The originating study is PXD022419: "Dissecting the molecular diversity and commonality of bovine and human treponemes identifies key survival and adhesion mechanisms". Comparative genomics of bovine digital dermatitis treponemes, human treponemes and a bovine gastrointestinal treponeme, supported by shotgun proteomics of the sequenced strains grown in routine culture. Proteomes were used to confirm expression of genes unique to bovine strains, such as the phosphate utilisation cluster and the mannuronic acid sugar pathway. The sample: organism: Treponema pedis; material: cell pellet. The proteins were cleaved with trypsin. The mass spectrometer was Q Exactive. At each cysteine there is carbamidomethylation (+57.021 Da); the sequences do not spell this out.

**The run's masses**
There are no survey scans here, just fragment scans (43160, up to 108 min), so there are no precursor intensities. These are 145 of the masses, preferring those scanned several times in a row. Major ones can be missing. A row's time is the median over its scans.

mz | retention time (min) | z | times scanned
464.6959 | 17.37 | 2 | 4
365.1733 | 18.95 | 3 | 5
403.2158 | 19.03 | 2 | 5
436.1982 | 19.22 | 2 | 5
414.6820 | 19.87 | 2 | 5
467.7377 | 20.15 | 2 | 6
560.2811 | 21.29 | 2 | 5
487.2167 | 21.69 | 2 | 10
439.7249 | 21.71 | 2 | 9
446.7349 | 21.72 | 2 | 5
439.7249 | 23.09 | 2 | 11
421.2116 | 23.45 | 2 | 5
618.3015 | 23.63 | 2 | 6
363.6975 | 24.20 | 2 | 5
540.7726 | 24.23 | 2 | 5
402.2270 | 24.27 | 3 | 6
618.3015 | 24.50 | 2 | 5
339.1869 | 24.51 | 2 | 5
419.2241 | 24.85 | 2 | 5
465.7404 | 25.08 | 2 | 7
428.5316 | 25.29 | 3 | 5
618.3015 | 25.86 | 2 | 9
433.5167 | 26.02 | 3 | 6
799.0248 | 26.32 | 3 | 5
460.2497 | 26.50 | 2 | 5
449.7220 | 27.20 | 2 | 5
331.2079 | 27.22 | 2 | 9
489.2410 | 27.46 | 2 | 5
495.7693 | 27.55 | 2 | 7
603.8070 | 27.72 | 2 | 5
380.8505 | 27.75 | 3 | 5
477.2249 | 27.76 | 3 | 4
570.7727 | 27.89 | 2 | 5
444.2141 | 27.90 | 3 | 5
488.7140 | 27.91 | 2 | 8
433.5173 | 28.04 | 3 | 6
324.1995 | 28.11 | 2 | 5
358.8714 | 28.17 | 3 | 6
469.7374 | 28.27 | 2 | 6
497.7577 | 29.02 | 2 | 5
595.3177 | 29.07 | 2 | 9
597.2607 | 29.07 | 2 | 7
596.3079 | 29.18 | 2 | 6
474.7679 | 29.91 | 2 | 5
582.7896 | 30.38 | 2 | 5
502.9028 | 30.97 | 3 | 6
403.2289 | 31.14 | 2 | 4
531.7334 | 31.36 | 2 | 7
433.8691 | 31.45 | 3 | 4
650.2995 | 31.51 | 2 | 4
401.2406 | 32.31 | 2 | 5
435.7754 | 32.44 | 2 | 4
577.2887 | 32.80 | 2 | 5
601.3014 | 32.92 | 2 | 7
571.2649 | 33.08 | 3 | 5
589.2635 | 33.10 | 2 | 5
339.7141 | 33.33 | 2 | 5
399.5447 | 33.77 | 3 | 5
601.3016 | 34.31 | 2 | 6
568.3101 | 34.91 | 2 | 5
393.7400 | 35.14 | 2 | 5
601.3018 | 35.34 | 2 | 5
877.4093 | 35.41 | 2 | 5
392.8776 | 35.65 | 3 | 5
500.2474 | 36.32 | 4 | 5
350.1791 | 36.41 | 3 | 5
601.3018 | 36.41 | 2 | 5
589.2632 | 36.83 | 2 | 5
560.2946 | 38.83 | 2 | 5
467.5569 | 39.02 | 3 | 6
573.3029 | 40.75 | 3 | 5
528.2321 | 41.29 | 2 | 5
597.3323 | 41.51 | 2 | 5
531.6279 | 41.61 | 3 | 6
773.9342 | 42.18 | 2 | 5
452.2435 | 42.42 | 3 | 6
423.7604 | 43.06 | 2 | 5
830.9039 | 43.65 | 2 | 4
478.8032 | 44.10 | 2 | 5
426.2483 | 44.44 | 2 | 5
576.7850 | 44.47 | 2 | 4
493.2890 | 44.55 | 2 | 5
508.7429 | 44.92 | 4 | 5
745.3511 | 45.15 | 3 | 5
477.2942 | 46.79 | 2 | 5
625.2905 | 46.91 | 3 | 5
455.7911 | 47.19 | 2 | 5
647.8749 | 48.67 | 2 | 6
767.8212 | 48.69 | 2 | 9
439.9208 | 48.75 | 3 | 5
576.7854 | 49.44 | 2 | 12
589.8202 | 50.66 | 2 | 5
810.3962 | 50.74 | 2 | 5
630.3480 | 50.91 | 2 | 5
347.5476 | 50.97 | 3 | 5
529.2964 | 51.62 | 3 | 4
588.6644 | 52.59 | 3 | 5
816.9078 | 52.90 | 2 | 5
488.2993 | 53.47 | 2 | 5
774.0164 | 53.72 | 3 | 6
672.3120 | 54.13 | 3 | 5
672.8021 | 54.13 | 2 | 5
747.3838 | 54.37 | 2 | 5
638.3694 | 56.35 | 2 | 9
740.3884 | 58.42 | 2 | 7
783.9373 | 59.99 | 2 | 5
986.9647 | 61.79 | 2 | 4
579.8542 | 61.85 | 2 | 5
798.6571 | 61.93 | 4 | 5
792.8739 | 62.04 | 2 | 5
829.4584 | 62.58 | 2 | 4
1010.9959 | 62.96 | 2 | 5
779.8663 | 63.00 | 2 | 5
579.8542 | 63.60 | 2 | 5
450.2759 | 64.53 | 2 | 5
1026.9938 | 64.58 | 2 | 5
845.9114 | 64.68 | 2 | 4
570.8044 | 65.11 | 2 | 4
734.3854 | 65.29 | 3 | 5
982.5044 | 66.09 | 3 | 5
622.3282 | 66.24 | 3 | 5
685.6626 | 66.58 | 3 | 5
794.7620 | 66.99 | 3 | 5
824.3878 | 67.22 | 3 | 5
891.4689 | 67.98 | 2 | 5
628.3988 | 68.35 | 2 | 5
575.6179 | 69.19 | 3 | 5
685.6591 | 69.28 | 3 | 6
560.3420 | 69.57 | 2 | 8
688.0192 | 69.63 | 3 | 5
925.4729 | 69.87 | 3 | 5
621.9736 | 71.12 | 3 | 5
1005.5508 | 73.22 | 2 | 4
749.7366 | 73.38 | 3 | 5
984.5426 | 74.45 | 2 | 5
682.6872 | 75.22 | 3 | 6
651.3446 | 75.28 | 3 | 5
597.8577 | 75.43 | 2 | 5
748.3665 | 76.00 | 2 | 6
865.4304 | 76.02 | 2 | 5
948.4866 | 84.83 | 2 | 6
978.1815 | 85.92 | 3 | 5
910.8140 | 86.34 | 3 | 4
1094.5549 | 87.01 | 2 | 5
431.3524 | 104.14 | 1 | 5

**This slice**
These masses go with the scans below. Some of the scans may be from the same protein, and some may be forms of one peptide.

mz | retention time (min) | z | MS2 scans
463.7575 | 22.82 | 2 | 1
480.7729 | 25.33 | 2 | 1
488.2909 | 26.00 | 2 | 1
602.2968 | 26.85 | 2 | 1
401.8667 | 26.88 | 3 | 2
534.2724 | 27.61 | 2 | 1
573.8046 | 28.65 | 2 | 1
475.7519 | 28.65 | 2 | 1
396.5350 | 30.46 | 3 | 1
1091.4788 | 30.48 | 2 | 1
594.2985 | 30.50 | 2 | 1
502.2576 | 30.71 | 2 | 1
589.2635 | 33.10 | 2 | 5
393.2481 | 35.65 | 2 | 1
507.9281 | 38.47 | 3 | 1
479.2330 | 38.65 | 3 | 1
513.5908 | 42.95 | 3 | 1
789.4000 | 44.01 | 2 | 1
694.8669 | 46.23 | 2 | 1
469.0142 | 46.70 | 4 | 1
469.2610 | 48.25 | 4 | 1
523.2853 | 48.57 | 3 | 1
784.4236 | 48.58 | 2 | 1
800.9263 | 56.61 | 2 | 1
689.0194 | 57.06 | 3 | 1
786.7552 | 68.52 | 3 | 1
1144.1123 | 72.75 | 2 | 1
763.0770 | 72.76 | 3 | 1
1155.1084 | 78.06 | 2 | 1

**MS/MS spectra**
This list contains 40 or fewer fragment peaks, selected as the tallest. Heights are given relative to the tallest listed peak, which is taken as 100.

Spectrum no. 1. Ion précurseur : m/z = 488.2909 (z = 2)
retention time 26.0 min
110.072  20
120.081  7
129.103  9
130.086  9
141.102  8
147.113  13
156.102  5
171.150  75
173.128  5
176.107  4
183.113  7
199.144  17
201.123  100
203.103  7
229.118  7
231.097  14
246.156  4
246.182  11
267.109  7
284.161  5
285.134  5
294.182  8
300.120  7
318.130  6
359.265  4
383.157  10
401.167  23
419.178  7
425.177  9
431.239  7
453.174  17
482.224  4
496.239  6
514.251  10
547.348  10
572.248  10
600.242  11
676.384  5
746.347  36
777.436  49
Interpretation: VVTESTIVK
Match confidence: 0.99
Ion assignments:
ion	m/z
y_1	147.11
y_2	246.18
y_3	359.27
y_5	547.35
y_6	676.38
y_7	777.44
b_2	199.14
y_1-H2O	129.10
y_1-NH3	130.09
a_2	171.15
TES-H2O internal	300.12
TES internal	318.13
TEST internal	419.18

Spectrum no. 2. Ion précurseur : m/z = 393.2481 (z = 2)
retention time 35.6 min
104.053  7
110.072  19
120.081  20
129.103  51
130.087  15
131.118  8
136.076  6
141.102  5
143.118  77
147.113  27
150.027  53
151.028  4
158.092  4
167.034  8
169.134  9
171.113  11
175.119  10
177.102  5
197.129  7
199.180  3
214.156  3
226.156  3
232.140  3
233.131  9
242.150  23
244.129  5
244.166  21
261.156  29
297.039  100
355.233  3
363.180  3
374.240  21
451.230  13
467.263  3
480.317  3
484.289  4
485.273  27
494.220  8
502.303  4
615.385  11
Interpretation: GLLQLNK
Match confidence: 0.95
Ion assignments:
ion	m/z
y_1	147.11
y_2	261.16
y_3	374.24
y_4	502.30
y_5	615.39
b_2	171.11
y_1-H2O	129.10
y_1-NH3	130.09
y_2-NH3	244.13
y_4-H2O	484.29
y_4-NH3	485.27
a_2	143.12
LLQ internal	355.23

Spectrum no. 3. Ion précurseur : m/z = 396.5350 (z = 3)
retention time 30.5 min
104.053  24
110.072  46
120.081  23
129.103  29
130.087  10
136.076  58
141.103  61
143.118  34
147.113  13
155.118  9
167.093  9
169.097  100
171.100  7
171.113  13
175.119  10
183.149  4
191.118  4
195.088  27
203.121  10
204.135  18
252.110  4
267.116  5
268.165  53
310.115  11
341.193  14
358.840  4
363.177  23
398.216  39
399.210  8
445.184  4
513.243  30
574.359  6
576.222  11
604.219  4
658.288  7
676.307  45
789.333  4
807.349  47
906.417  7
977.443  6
Interpretation: IPAVMYDGHGK
Match confidence: 0.99
Ion assignments:
ion	m/z
y_1	147.11
y_2	204.14
y_3	341.19
y_3^2+	171.10
y_4	398.22
y_5	513.24
y_6	676.31
y_7	807.35
y_8	906.42
y_9	977.44
y_10^3+	358.84
y_1-H2O	129.10
y_1-NH3	130.09
y_6-H2O	658.29
y_7-H2O	789.33
a_2	183.15
PA-CO internal	141.10
AV-CO internal	143.12
GH-CO internal	167.09
PA internal	169.10
AV internal	171.11
GH internal	195.09
GHG internal	252.11
PAV internal	268.17
DGH internal	310.12
PAVM internal	399.21
imm. M	104.05
imm. H	110.07
imm. Y	136.08

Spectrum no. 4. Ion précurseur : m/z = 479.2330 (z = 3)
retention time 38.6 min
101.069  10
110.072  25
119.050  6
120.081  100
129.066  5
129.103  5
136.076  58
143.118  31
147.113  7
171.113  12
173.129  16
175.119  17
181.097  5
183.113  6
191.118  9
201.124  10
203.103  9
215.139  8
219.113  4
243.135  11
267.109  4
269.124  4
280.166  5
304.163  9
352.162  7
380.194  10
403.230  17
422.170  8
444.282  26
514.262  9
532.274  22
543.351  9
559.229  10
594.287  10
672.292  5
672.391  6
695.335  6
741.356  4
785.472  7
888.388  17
Interpretation: IEHVDFYEVER
Match confidence: 0.99
Ion assignments:
ion	m/z
y_1	175.12
y_2	304.16
y_3	403.23
y_4	532.27
y_5	695.34
b_2	243.14
b_3	380.19
b_5	594.29
b_6	741.36
y_4-H2O	514.26
a_2	215.14
EH internal	267.11
HVD internal	352.16
imm. H	110.07
imm. F	120.08
imm. Y	136.08

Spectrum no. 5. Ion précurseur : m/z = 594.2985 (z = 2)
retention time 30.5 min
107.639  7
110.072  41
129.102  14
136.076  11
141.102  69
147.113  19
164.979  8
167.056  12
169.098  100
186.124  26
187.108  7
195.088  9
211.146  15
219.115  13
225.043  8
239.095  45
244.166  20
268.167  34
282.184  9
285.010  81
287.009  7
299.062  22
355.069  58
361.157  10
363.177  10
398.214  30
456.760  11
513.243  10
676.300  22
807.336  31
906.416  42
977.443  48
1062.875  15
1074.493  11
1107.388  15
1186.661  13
The same neutral mass as scan 3, at another charge and at about the same time. Recurring here: that scan's y_1, y_4, y_5, y_6, y_7, y_8 and y_9.
Interpretation: IPAVMYDGHGK
Match confidence: 0.99
Ion assignments:
ion	m/z
y_1	147.11
y_4	398.21
y_5	513.24
y_6	676.30
y_7	807.34
y_8	906.42
y_9	977.44
y_10	1074.49
b_2	211.15
b_3	282.18
y_1-H2O	129.10
y_2-H2O	186.12
y_2-NH3	187.11
PAV internal	268.17
imm. H	110.07
imm. Y	136.08

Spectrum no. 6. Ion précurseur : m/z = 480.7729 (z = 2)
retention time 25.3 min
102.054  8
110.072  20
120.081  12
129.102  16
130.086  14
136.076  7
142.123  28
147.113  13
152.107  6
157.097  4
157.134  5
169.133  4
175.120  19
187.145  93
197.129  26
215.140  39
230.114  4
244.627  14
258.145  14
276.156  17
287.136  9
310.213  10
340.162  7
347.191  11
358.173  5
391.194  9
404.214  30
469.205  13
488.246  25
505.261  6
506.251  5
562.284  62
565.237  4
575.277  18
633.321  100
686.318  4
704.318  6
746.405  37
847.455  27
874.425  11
Interpretation: ITIAGTGAEK
Match confidence: 0.99
Ion assignments:
ion	m/z
y_1	147.11
y_2	276.16
y_3	347.19
y_4	404.21
y_5	505.26
y_6	562.28
y_7	633.32
y_8	746.41
y_9	847.46
b_2	215.14
y_1-H2O	129.10
y_1-NH3	130.09
y_2-H2O	258.15
b_2-H2O	197.13
b_3-H2O	310.21
a_2	187.15
AGT internal	230.11
AGTG internal	287.14
imm. E	102.05
Likely co-fragmented peptide: NSLDHGIESPSER (3+, m/z 480.90): y_1 175.12, y_3 391.19, y_4 488.25, y_5 575.28, y_6 704.32, y_8 874.43

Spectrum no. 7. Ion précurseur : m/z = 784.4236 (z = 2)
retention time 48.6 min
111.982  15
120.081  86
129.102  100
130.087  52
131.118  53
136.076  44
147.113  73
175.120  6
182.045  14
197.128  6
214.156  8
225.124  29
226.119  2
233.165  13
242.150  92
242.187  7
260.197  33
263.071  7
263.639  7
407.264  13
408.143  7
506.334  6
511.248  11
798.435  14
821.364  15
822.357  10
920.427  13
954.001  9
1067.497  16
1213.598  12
Interpretation: IQLGDKDYEVFIK
Match confidence: 0.99
Ion assignments:
ion	m/z
y_1	147.11
y_2	260.20
y_3	407.26
y_4	506.33
y_6	798.44
y_10	1213.60
b_2	242.15
y_1-H2O	129.10
y_1-NH3	130.09
y_2-H2O	242.19
b_2-NH3	225.12
a_2	214.16
DYE internal	408.14
imm. F	120.08
imm. Y	136.08

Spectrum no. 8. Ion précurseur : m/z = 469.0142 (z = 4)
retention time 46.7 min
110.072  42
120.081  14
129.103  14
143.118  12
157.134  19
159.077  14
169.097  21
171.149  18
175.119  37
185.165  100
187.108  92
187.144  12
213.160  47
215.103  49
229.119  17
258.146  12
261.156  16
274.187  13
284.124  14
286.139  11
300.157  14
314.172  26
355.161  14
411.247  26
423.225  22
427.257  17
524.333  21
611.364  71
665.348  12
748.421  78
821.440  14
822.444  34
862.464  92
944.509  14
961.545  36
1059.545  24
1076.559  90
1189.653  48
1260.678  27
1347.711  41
Interpretation: IVVDVSALDVNHSLHVR
Match confidence: 0.99
Ion assignments:
ion	m/z
y_1	175.12
y_2	274.19
y_3	411.25
y_4	524.33
y_5	611.36
y_6	748.42
y_7	862.46
y_9	1076.56
y_10	1189.65
y_11	1260.68
y_12	1347.71
b_2	213.16
b_4	427.26
y_7-NH3^2+	423.23
y_8-NH3	944.51
y_12-H2O^2+	665.35
a_2	185.17
SA internal	159.08
VS-H2O internal	169.10
VS internal	187.11
VD internal	215.10
LD internal	229.12
VSA internal	258.15
ALD internal	300.16
VVD internal	314.17
imm. H	110.07

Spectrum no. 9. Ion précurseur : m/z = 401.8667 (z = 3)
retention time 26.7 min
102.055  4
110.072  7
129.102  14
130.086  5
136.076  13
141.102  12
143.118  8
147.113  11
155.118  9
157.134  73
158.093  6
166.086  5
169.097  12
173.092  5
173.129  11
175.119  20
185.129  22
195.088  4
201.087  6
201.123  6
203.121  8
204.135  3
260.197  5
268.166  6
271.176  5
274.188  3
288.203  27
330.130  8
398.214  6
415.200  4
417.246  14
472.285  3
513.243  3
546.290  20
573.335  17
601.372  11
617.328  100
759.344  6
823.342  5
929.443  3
Relative to scan 3, this peptide measures about 16.00 Da heavier. The peaks in common include scan 3's y_1, y_2, y_4 and y_5. Shifted by that mass: that scan's y_7 to 823.34.
Interpretation: IPAVM(+15.99)YDGHGK
Match confidence: 0.90
Ion assignments:
ion	m/z
y_1	147.11
y_2	204.14
y_4	398.21
y_5	513.24
y_7	823.34
y_1-H2O	129.10
y_1-NH3	130.09
y_7-CH4SO	759.34
imm. H	110.07
imm. Y	136.08

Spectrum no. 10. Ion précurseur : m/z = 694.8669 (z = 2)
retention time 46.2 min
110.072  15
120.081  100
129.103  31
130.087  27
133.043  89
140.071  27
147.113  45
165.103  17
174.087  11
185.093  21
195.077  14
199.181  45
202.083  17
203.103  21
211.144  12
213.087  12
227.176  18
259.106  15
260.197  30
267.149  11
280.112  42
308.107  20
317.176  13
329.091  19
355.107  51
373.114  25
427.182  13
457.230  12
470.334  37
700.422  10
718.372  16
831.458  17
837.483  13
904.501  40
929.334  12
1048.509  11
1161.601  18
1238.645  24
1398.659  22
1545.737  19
Interpretation: ESIDILTQEVNK
Match confidence: 0.90
Ion assignments:
ion	m/z
y_1	147.11
y_6	718.37
y_7	831.46
y_1-H2O	129.10
y_1-NH3	130.09
b_4-H2O	427.18
Likely co-fragmented peptide: ETCFFCTNDAHTEPLLK (3+, m/z 694.98): y_2 260.20, y_4 470.33, y_6 700.42, y_7 837.48, y_11 1238.65, y_12 1398.66, y_13 1545.74

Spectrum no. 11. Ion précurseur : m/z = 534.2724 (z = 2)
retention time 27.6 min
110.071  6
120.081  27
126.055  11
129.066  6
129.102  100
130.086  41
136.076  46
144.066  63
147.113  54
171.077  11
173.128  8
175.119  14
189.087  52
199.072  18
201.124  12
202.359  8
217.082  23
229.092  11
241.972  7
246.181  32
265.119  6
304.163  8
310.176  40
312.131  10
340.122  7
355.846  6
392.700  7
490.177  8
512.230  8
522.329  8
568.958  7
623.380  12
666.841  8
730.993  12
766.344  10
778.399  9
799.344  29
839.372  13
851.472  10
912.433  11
Interpretation: DTNNTYIVK
Match confidence: 0.85
Other candidates: anything else [0.15]
Ion assignments:
ion	m/z
y_1	147.11
y_2	246.18
y_4	522.33
y_5	623.38
y_7	851.47
b_2	217.08
y_1-H2O	129.10
y_1-NH3	130.09
b_2-H2O	199.07
a_2	189.09
imm. Y	136.08

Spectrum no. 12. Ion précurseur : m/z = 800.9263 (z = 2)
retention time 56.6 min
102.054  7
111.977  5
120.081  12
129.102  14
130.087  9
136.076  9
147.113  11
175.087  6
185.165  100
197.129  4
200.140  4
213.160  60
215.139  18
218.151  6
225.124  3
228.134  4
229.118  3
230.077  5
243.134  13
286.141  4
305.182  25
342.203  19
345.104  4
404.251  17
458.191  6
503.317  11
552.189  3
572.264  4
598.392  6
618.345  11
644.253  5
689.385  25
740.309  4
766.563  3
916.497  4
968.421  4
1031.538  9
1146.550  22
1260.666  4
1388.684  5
Interpretation: VIELDDNLADVVSAK
Match confidence: 0.99
Ion assignments:
ion	m/z
y_1	147.11
y_2	218.15
y_3	305.18
y_4	404.25
y_5	503.32
y_6	618.35
y_7	689.39
y_9	916.50
y_10	1031.54
y_11	1146.55
y_13	1388.68
b_2	213.16
b_3	342.20
y_1-H2O	129.10
y_1-NH3	130.09
y_2-H2O	200.14
a_2	185.17
IE-CO internal	215.14
IE-H2O internal	225.12
NL internal	228.13
LD internal	229.12
DN internal	230.08
IE internal	243.13
ADV internal	286.14
DDN internal	345.10
LDDN internal	458.19
imm. E	102.05

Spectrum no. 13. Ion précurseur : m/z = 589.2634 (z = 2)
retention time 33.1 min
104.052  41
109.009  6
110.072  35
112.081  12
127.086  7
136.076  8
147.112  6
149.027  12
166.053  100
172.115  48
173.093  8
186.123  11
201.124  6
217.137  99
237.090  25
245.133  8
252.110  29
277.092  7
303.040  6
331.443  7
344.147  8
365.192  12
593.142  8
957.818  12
Interpretation: no reliable match

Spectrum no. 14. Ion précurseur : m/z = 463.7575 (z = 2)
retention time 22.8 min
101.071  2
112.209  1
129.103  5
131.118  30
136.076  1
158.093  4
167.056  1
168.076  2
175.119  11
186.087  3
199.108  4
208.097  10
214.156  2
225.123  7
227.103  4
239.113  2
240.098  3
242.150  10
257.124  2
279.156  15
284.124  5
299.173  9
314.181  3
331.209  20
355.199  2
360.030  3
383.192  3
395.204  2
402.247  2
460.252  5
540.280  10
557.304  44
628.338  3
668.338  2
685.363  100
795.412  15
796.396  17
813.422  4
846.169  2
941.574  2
Interpretation: LQGAPEGVR
Match confidence: 0.99
Ion assignments:
ion	m/z
y_1	175.12
y_3	331.21
y_4	460.25
y_5	557.30
y_5^2+	279.16
y_6	628.34
y_7	685.36
y_8	813.42
b_2	242.15
b_3	299.17
y_1-NH3	158.09
y_3-NH3	314.18
y_5-NH3	540.28
y_7-NH3	668.34
y_8-H2O	795.41
y_8-NH3	796.40
b_2-NH3	225.12
a_2	214.16
QG internal	186.09
PE-CO internal	199.11
PE internal	227.10
QGA internal	257.12
PEG internal	284.12
PEGV internal	383.19
imm. Q	101.07

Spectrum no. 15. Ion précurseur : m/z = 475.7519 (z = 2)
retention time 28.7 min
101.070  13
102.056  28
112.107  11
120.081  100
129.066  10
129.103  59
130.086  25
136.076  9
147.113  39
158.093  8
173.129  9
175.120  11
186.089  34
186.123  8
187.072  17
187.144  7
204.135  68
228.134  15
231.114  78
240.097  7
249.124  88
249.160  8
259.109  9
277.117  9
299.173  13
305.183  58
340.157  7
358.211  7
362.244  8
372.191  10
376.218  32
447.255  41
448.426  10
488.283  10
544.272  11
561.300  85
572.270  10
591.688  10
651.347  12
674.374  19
Interpretation: EFINAATGK
Match confidence: 0.99
Ion assignments:
ion	m/z
y_1	147.11
y_2	204.14
y_3	305.18
y_4	376.22
y_5	447.26
y_6	561.30
b_2	277.12
y_1-H2O	129.10
y_1-NH3	130.09
y_2-H2O	186.12
y_4-H2O	358.21
y_6-NH3	544.27
b_2-H2O	259.11
b_3-H2O	372.19
a_1	102.06
a_2	249.12
NA-CO internal	158.09
NA internal	186.09
IN internal	228.13
INA internal	299.17
imm. F	120.08

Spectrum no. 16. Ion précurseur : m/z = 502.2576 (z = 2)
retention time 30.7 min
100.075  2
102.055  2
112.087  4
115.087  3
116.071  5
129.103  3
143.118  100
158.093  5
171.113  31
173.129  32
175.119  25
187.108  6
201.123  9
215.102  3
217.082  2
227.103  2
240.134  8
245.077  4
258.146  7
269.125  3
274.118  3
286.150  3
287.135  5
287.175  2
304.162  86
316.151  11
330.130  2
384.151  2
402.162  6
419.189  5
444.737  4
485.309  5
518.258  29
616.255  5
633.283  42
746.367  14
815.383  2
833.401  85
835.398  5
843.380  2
Interpretation: AVSLDVDER
Match confidence: 0.99
Ion assignments:
ion	m/z
y_1	175.12
y_2	304.16
y_3	419.19
y_4	518.26
y_5	633.28
y_6	746.37
y_7	833.40
b_2	171.11
b_3	258.15
y_1-NH3	158.09
y_2-H2O	286.15
y_2-NH3	287.14
y_3-NH3	402.16
y_5-NH3	616.26
y_7-H2O	815.38
b_3-H2O	240.13
a_2	143.12
SL-CO internal	173.13
VS internal	187.11
SL internal	201.12
DV internal	215.10
DE-CO internal	217.08
DE internal	245.08
SLD internal	316.15
DVD internal	330.13
imm. E	102.06
imm. R-NH3	112.09

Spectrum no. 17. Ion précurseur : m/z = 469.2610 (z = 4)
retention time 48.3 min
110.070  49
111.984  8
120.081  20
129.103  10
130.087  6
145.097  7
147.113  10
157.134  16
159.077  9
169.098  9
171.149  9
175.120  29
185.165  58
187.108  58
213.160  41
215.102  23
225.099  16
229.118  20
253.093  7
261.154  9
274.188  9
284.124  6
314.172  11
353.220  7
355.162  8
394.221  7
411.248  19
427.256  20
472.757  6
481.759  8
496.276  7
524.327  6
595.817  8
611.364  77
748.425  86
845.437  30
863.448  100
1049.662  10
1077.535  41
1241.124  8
Compared with scan 8, the neutral mass is about 0.99 Da heavier. Shared peaks include that scan's b_2, b_4, y_1, y_2, y_3, y_4, y_5 and y_6. Moved by the same mass: that scan's y_7 to 863.45, y_9 to 1077.54.
Interpretation: IVVDVSALDVN(+0.98)HSLHVR
Match confidence: 0.99
Ion assignments:
ion	m/z
y_1	175.12
y_2	274.19
y_3	411.25
y_4	524.33
y_5	611.36
y_6	748.43
y_7	863.45
y_8^2+	481.76
y_9	1077.54
y_10^2+	595.82
b_2	213.16
b_4	427.26
y_3-NH3	394.22
y_7-H2O	845.44
y_8-H2O^2+	472.76
a_2	185.17
SA internal	159.08
VS-H2O internal	169.10
VS internal	187.11
VD internal	215.10
HS internal	225.10
LD internal	229.12
N(+0.98)H internal	253.09
VVD internal	314.17
imm. H	110.07

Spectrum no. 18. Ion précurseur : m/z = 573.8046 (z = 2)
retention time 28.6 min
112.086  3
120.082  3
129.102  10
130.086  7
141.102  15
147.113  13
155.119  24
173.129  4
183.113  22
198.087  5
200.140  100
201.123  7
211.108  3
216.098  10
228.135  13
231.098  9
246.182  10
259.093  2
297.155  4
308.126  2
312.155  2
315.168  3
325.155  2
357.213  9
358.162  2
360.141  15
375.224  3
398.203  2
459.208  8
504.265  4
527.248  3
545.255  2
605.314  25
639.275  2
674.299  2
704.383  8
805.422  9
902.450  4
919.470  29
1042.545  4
Interpretation: NINTVTEEVK
Match confidence: 0.99
Ion assignments:
ion	m/z
y_1	147.11
y_2	246.18
y_3	375.22
y_4	504.27
y_5	605.31
y_6	704.38
y_8	919.47
b_2	228.14
y_1-H2O	129.10
y_1-NH3	130.09
y_3-H2O	357.21
y_8-NH3	902.45
b_2-NH3	211.11
b_3-NH3	325.16
a_2	200.14
TV-CO internal	173.13
TV-H2O internal	183.11
NT-H2O internal	198.09
TV internal	201.12
NT internal	216.10
TE internal	231.10
EE internal	259.09
NTV-H2O internal	297.16
NTV internal	315.17
EEV internal	358.16
TEE internal	360.14
VTEE internal	459.21

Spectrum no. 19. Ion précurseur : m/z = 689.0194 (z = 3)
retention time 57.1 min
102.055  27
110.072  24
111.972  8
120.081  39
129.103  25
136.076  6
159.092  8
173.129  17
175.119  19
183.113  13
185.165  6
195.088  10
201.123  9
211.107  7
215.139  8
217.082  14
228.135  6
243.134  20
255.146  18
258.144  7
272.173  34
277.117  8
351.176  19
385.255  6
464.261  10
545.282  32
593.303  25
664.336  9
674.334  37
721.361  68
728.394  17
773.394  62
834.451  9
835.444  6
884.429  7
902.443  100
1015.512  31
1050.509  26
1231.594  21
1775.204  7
Interpretation: HGGVLEAGISEIEVECLPR
Match confidence: 0.99
Ion assignments:
ion	m/z
y_1	175.12
y_2	272.17
y_3	385.26
y_4	545.28
y_5	674.33
y_6	773.39
y_7	902.44
y_8	1015.51
y_10	1231.59
b_2	195.09
b_4	351.18
b_5	464.26
b_6	593.30
b_7	664.34
b_8	721.36
b_9	834.45
b_11	1050.51
y_2-NH3	255.15
y_7-H2O	884.43
IS-CO internal	173.13
IS-H2O internal	183.11
IS internal	201.12
LE-CO internal	215.14
SE internal	217.08
LE internal	243.13
GIS internal	258.14
imm. E	102.06
imm. H	110.07

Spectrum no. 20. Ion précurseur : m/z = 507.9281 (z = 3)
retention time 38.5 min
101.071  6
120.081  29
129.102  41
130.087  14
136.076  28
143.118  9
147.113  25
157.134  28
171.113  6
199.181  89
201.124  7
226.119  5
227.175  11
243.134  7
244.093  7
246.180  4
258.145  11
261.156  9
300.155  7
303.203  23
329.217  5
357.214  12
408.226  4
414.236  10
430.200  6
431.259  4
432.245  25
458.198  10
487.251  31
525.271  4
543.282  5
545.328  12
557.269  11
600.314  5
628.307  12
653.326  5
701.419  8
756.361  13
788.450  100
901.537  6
Interpretation: GRDEVAQLSSAFNK
Match confidence: 0.99
Ion assignments:
ion	m/z
y_1	147.11
y_2	261.16
y_3	408.23
y_6	653.33
b_4	458.20
b_5	557.27
b_6	628.31
b_7	756.36
y_1-H2O	129.10
y_1-NH3	130.09
a_6	600.31
EVA internal	300.16
imm. Q	101.07
imm. F	120.08
Likely co-fragmented peptide: IISGVIEGVK (2+, m/z 507.81): b_2 227.18, y_2 246.18, y_3 303.20, y_4 432.25, y_5 545.33, y_7 701.42, y_8 788.45, y_9 901.54

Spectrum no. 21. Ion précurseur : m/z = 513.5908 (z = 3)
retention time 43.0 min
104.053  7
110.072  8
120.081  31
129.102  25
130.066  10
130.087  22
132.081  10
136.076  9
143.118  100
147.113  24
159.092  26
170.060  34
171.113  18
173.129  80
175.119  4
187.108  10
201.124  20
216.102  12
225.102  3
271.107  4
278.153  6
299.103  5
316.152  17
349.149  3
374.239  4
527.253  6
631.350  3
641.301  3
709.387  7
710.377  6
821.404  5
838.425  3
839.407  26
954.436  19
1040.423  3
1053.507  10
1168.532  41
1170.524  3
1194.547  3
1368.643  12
Compared with scan 16, the neutral mass is about 535.25 Da heavier. Recurring here: that scan's b_2. Moved by the same mass: scan 16's y_2 to 839.41 (y_6 here), y_3 to 954.44 (y_7 here), y_4 to 1053.51 (y_8 here), y_5 to 1168.53 (y_9 here), y_7 to 1368.64 (y_11 here).
Interpretation: AVSLDVDEREFMK
Match confidence: 0.99
Ion assignments:
ion	m/z
y_1	147.11
y_2	278.15
y_6	839.41
y_7	954.44
y_8	1053.51
y_8^2+	527.25
y_9	1168.53
y_11	1368.64
b_2	171.11
y_1-H2O	129.10
y_1-NH3	130.09
y_6-H2O	821.40
a_2	143.12
SL-CO internal	173.13
VS internal	187.11
SL internal	201.12
SLD internal	316.15
imm. M	104.05
imm. F	120.08

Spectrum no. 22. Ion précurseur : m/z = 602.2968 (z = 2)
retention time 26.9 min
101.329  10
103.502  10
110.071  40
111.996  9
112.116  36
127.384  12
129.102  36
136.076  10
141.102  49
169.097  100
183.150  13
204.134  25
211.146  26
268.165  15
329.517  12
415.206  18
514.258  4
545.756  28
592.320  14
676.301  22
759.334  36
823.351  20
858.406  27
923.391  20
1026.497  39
Relative to scan 3, the neutral mass is about 16.00 Da heavier. Recurring here: that scan's y_2 and y_6. Moved by the same mass: that scan's y_7 to 823.35.
Interpretation: IPAVM(+15.99)YDGHGK
Match confidence: 0.99
Ion assignments:
ion	m/z
y_2	204.13
y_6	676.30
y_7	823.35
y_10^2+	545.76
b_2	211.15
y_1-H2O	129.10
a_2	183.15
PAV internal	268.17
PAVM(+15.99) internal	415.21
imm. H	110.07
imm. Y	136.08

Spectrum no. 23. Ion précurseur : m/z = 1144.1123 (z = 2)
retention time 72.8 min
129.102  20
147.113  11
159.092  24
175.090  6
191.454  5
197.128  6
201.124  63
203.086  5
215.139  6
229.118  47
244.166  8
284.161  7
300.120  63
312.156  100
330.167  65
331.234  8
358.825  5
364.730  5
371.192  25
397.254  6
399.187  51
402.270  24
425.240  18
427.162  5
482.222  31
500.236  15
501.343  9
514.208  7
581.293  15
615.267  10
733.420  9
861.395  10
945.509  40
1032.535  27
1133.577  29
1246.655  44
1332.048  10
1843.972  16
Interpretation: DITLPSDVTVLTSPDMTVAAIK
Match confidence: 0.99
Ion assignments:
ion	m/z
y_1	147.11
y_3	331.23
y_4	402.27
y_5	501.34
y_7	733.42
y_9	945.51
y_10	1032.54
y_11	1133.58
y_12	1246.66
b_2	229.12
b_3	330.17
y_1-H2O	129.10
b_3-H2O	312.16
b_4-H2O	425.24
a_2	201.12
IT-H2O internal	197.13
IT internal	215.14
PSD internal	300.12
PSDV internal	399.19
PSDVT internal	500.24

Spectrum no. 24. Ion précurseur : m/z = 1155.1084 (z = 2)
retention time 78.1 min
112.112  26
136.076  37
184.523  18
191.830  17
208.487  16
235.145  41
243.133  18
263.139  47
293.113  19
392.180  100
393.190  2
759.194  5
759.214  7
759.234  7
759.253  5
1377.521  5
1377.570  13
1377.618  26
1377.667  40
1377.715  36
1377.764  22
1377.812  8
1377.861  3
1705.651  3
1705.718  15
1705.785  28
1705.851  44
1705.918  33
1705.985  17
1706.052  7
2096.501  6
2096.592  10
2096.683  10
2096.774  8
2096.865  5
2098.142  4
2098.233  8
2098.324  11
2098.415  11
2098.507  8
Interpretation: VYELVNTLTEQEALILSSMR
Match confidence: 0.90
Ion assignments:
ion	m/z
y_3	393.19
y_12	1377.72
y_15	1705.85
b_2	263.14
b_3	392.18
a_2	235.15
EL internal	243.13
YE internal	293.11
imm. Y	136.08

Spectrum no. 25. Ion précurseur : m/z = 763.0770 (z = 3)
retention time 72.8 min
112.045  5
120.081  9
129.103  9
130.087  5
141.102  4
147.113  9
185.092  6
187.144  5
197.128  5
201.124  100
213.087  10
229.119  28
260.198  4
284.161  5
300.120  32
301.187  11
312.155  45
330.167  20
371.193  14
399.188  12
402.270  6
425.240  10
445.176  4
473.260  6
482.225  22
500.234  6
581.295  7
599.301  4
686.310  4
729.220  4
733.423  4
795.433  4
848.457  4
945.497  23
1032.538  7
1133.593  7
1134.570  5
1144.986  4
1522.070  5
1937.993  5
Same neutral mass as scan 23, at another charge and at about the same time. The peaks in common include scan 23's b_2, b_3, y_1, y_4, y_7, y_9, y_10 and y_11.
Interpretation: DITLPSDVTVLTSPDMTVAAIK
Match confidence: 0.90
Ion assignments:
ion	m/z
y_1	147.11
y_2	260.20
y_4	402.27
y_7	733.42
y_8	848.46
y_9	945.50
y_9^2+	473.26
y_10	1032.54
y_11	1133.59
b_2	229.12
b_3	330.17
y_1-H2O	129.10
y_1-NH3	130.09
b_3-H2O	312.16
b_4-H2O	425.24
a_2	201.12
PS internal	185.09
PD internal	213.09
PSD internal	300.12
PSDV internal	399.19
PDMT internal	445.18
PSDVT internal	500.23
PSDVTV internal	599.30

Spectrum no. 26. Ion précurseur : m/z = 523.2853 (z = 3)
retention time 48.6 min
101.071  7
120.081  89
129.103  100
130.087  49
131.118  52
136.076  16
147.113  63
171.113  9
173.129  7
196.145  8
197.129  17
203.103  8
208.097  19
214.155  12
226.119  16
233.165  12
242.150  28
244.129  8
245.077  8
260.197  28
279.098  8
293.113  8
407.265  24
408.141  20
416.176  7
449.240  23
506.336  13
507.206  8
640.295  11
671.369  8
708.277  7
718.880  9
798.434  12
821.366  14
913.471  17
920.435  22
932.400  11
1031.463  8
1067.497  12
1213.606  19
Same neutral mass as scan 7, at another charge and at about the same time. Recurring here: scan 7's b_2, y_1, y_2, y_3, y_4, y_6 and y_10.
Interpretation: IQLGDKDYEVFIK
Match confidence: 0.99
Ion assignments:
ion	m/z
y_1	147.11
y_2	260.20
y_3	407.27
y_4	506.34
y_6	798.43
y_7	913.47
y_10	1213.61
b_2	242.15
y_1-H2O	129.10
y_1-NH3	130.09
y_12-H2O^2+	718.88
a_2	214.16
LG internal	171.11
DK internal	244.13
DY internal	279.10
YE internal	293.11
DYE internal	408.14
GDKD internal	416.18
DYEV internal	507.21
imm. Q	101.07
imm. F	120.08
imm. Y	136.08

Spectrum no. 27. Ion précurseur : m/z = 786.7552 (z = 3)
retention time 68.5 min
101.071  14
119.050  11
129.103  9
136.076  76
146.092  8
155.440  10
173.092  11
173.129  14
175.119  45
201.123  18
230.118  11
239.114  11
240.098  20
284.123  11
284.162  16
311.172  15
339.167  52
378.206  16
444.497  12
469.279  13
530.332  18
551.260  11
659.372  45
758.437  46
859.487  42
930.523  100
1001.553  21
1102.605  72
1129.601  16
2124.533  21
Interpretation: QQVISQAASITETAATVEEIIR
Match confidence: 0.90
Ion assignments:
ion	m/z
y_1	175.12
y_4	530.33
y_5	659.37
y_6	758.44
y_7	859.49
y_8	930.52
y_9	1001.55
y_10	1102.61
b_4	469.28
b_2-H2O	239.11
b_2-NH3	240.10
b_3-NH3	339.17
a_1	101.07
TA internal	173.09
IS-CO internal	173.13
IS internal	201.12

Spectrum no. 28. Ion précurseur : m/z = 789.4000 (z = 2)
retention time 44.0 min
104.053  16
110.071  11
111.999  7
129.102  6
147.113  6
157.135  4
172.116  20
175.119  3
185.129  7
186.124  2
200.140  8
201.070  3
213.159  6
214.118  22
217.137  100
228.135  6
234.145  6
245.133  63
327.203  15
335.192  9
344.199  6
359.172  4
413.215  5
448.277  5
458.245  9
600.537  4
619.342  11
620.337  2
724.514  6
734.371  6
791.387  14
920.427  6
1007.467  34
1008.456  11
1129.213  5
Interpretation: MLVNISEGDGNLTSK
Match confidence: 0.99
Ion assignments:
ion	m/z
y_1	147.11
y_2	234.15
y_3	335.19
y_4	448.28
y_6	619.34
y_7	734.37
y_8	791.39
y_9	920.43
y_10	1007.47
b_2	245.13
b_3	344.20
b_4	458.25
y_1-H2O	129.10
y_7-NH3^2+	359.17
a_2	217.14
VN-CO internal	186.12
NI-CO internal	200.14
LV internal	213.16
VN internal	214.12
NI internal	228.14
LVN internal	327.20
imm. M	104.05

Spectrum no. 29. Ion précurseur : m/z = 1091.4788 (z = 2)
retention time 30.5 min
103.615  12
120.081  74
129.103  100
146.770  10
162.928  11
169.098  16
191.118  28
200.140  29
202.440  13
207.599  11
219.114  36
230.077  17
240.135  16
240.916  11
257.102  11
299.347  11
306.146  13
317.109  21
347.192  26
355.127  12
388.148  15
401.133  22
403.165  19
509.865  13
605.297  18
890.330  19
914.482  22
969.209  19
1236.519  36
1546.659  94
Interpretation: FASNDTPAAASTEEGEGEAKAE
Match confidence: 0.60
Other candidates: anything else [0.40]
Ion assignments:
ion	m/z
y_3	347.19
y_12	1236.52
y_16	1546.66
b_2	219.11
b_3	306.15
b_4-NH3	403.17
a_2	191.12
PA internal	169.10
AK internal	200.14
ND internal	230.08
PAA internal	240.14
SND internal	317.11
ASND internal	388.15
imm. F	120.08

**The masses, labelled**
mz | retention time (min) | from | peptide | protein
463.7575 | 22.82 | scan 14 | LQGAPEGVR | rplY
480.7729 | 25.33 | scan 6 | ITIAGTGAEK | Methyl-accepting chemotaxis sensory transducerwith Cache sensor (S6A3Z2)
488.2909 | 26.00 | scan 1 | VVTESTIVK | rplY
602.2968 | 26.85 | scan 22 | IPAVM(+15.99)YDGHGK | rplY
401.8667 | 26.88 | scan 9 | IPAVM(+15.99)YDGHGK | rplY
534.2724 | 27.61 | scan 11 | DTNNTYIVK | Methyl-accepting chemotaxis sensory transducerwith Cache sensor (S6A3Z2)
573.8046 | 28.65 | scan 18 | NINTVTEEVK | Methyl-accepting chemotaxis sensory transducerwith Cache sensor (S6A3Z2)
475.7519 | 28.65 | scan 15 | EFINAATGK | Methyl-accepting chemotaxis sensory transducerwith Cache sensor (S6A3Z2)
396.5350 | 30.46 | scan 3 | IPAVMYDGHGK | rplY
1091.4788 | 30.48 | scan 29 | FASNDTPAAASTEEGEGEAKAE (uncertain) | rplY, if the peptide is right
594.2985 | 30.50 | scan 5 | IPAVMYDGHGK | rplY
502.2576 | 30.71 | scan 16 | AVSLDVDER | rplY
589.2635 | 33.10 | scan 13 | no label | -
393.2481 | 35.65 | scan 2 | GLLQLNK | TPR protein (S6A3P5)
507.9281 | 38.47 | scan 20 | GRDEVAQLSSAFNK | Methyl-accepting chemotaxis sensory transducerwith Cache sensor (S6A3Z2)
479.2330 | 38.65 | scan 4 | IEHVDFYEVER | rplY
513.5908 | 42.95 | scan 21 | AVSLDVDEREFMK | rplY
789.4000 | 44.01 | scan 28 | MLVNISEGDGNLTSK | Methyl-accepting chemotaxis sensory transducerwith Cache sensor (S6A3Z2)
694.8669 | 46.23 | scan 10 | ESIDILTQEVNK | Methyl-accepting chemotaxis sensory transducerwith Cache sensor (S6A3Z2)
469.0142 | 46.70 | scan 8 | IVVDVSALDVNHSLHVR | rplY
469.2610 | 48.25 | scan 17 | IVVDVSALDVN(+0.98)HSLHVR | rplY
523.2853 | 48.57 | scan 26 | IQLGDKDYEVFIK | rplY
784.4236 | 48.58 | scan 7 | IQLGDKDYEVFIK | rplY
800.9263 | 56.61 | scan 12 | VIELDDNLADVVSAK | TPR protein (S6A3P5)
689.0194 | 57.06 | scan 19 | HGGVLEAGISEIEVECLPR | rplY
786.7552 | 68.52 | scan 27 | QQVISQAASITETAATVEEIIR | Methyl-accepting chemotaxis sensory transducerwith Cache sensor (S6A3Z2)
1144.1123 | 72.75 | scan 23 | DITLPSDVTVLTSPDMTVAAIK | rplY
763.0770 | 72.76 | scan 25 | DITLPSDVTVLTSPDMTVAAIK | rplY
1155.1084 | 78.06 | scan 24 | VYELVNTLTEQEALILSSMR | Methyl-accepting chemotaxis sensory transducerwith Cache sensor (S6A3Z2)

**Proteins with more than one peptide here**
- Scans 1, 3, 4, 5, 7, 8, 9, 14, 16, 17, 19, 21, 22, 23, 25 and 26: 10 peptides of Large ribosomal subunit protein bL25 (rplY, S6A8L3, Treponema pedis). These scans cover residues 24-47, 51-72, 83-93, 105-132 and 138-176 of its 198 residues. Scan 29 may belong here too.
- Scans 2 and 12: 2 peptides of TPR protein (TPE_1261, S6A3P5, Treponema pedis). These scans cover residues 10-16 and 29-43 of its 100 residues.
- Scans 6, 10, 11, 15, 18, 20, 24, 27 and 28: 9 peptides of Methyl-accepting chemotaxis sensory transducerwith Cache sensor (TPE_1471, S6A3Z2, Treponema pedis). These scans cover residues 131-148, 246-260, 265-278, 327-348, 493-502, 507-526, 541-550 and 607-618 of its 621 residues.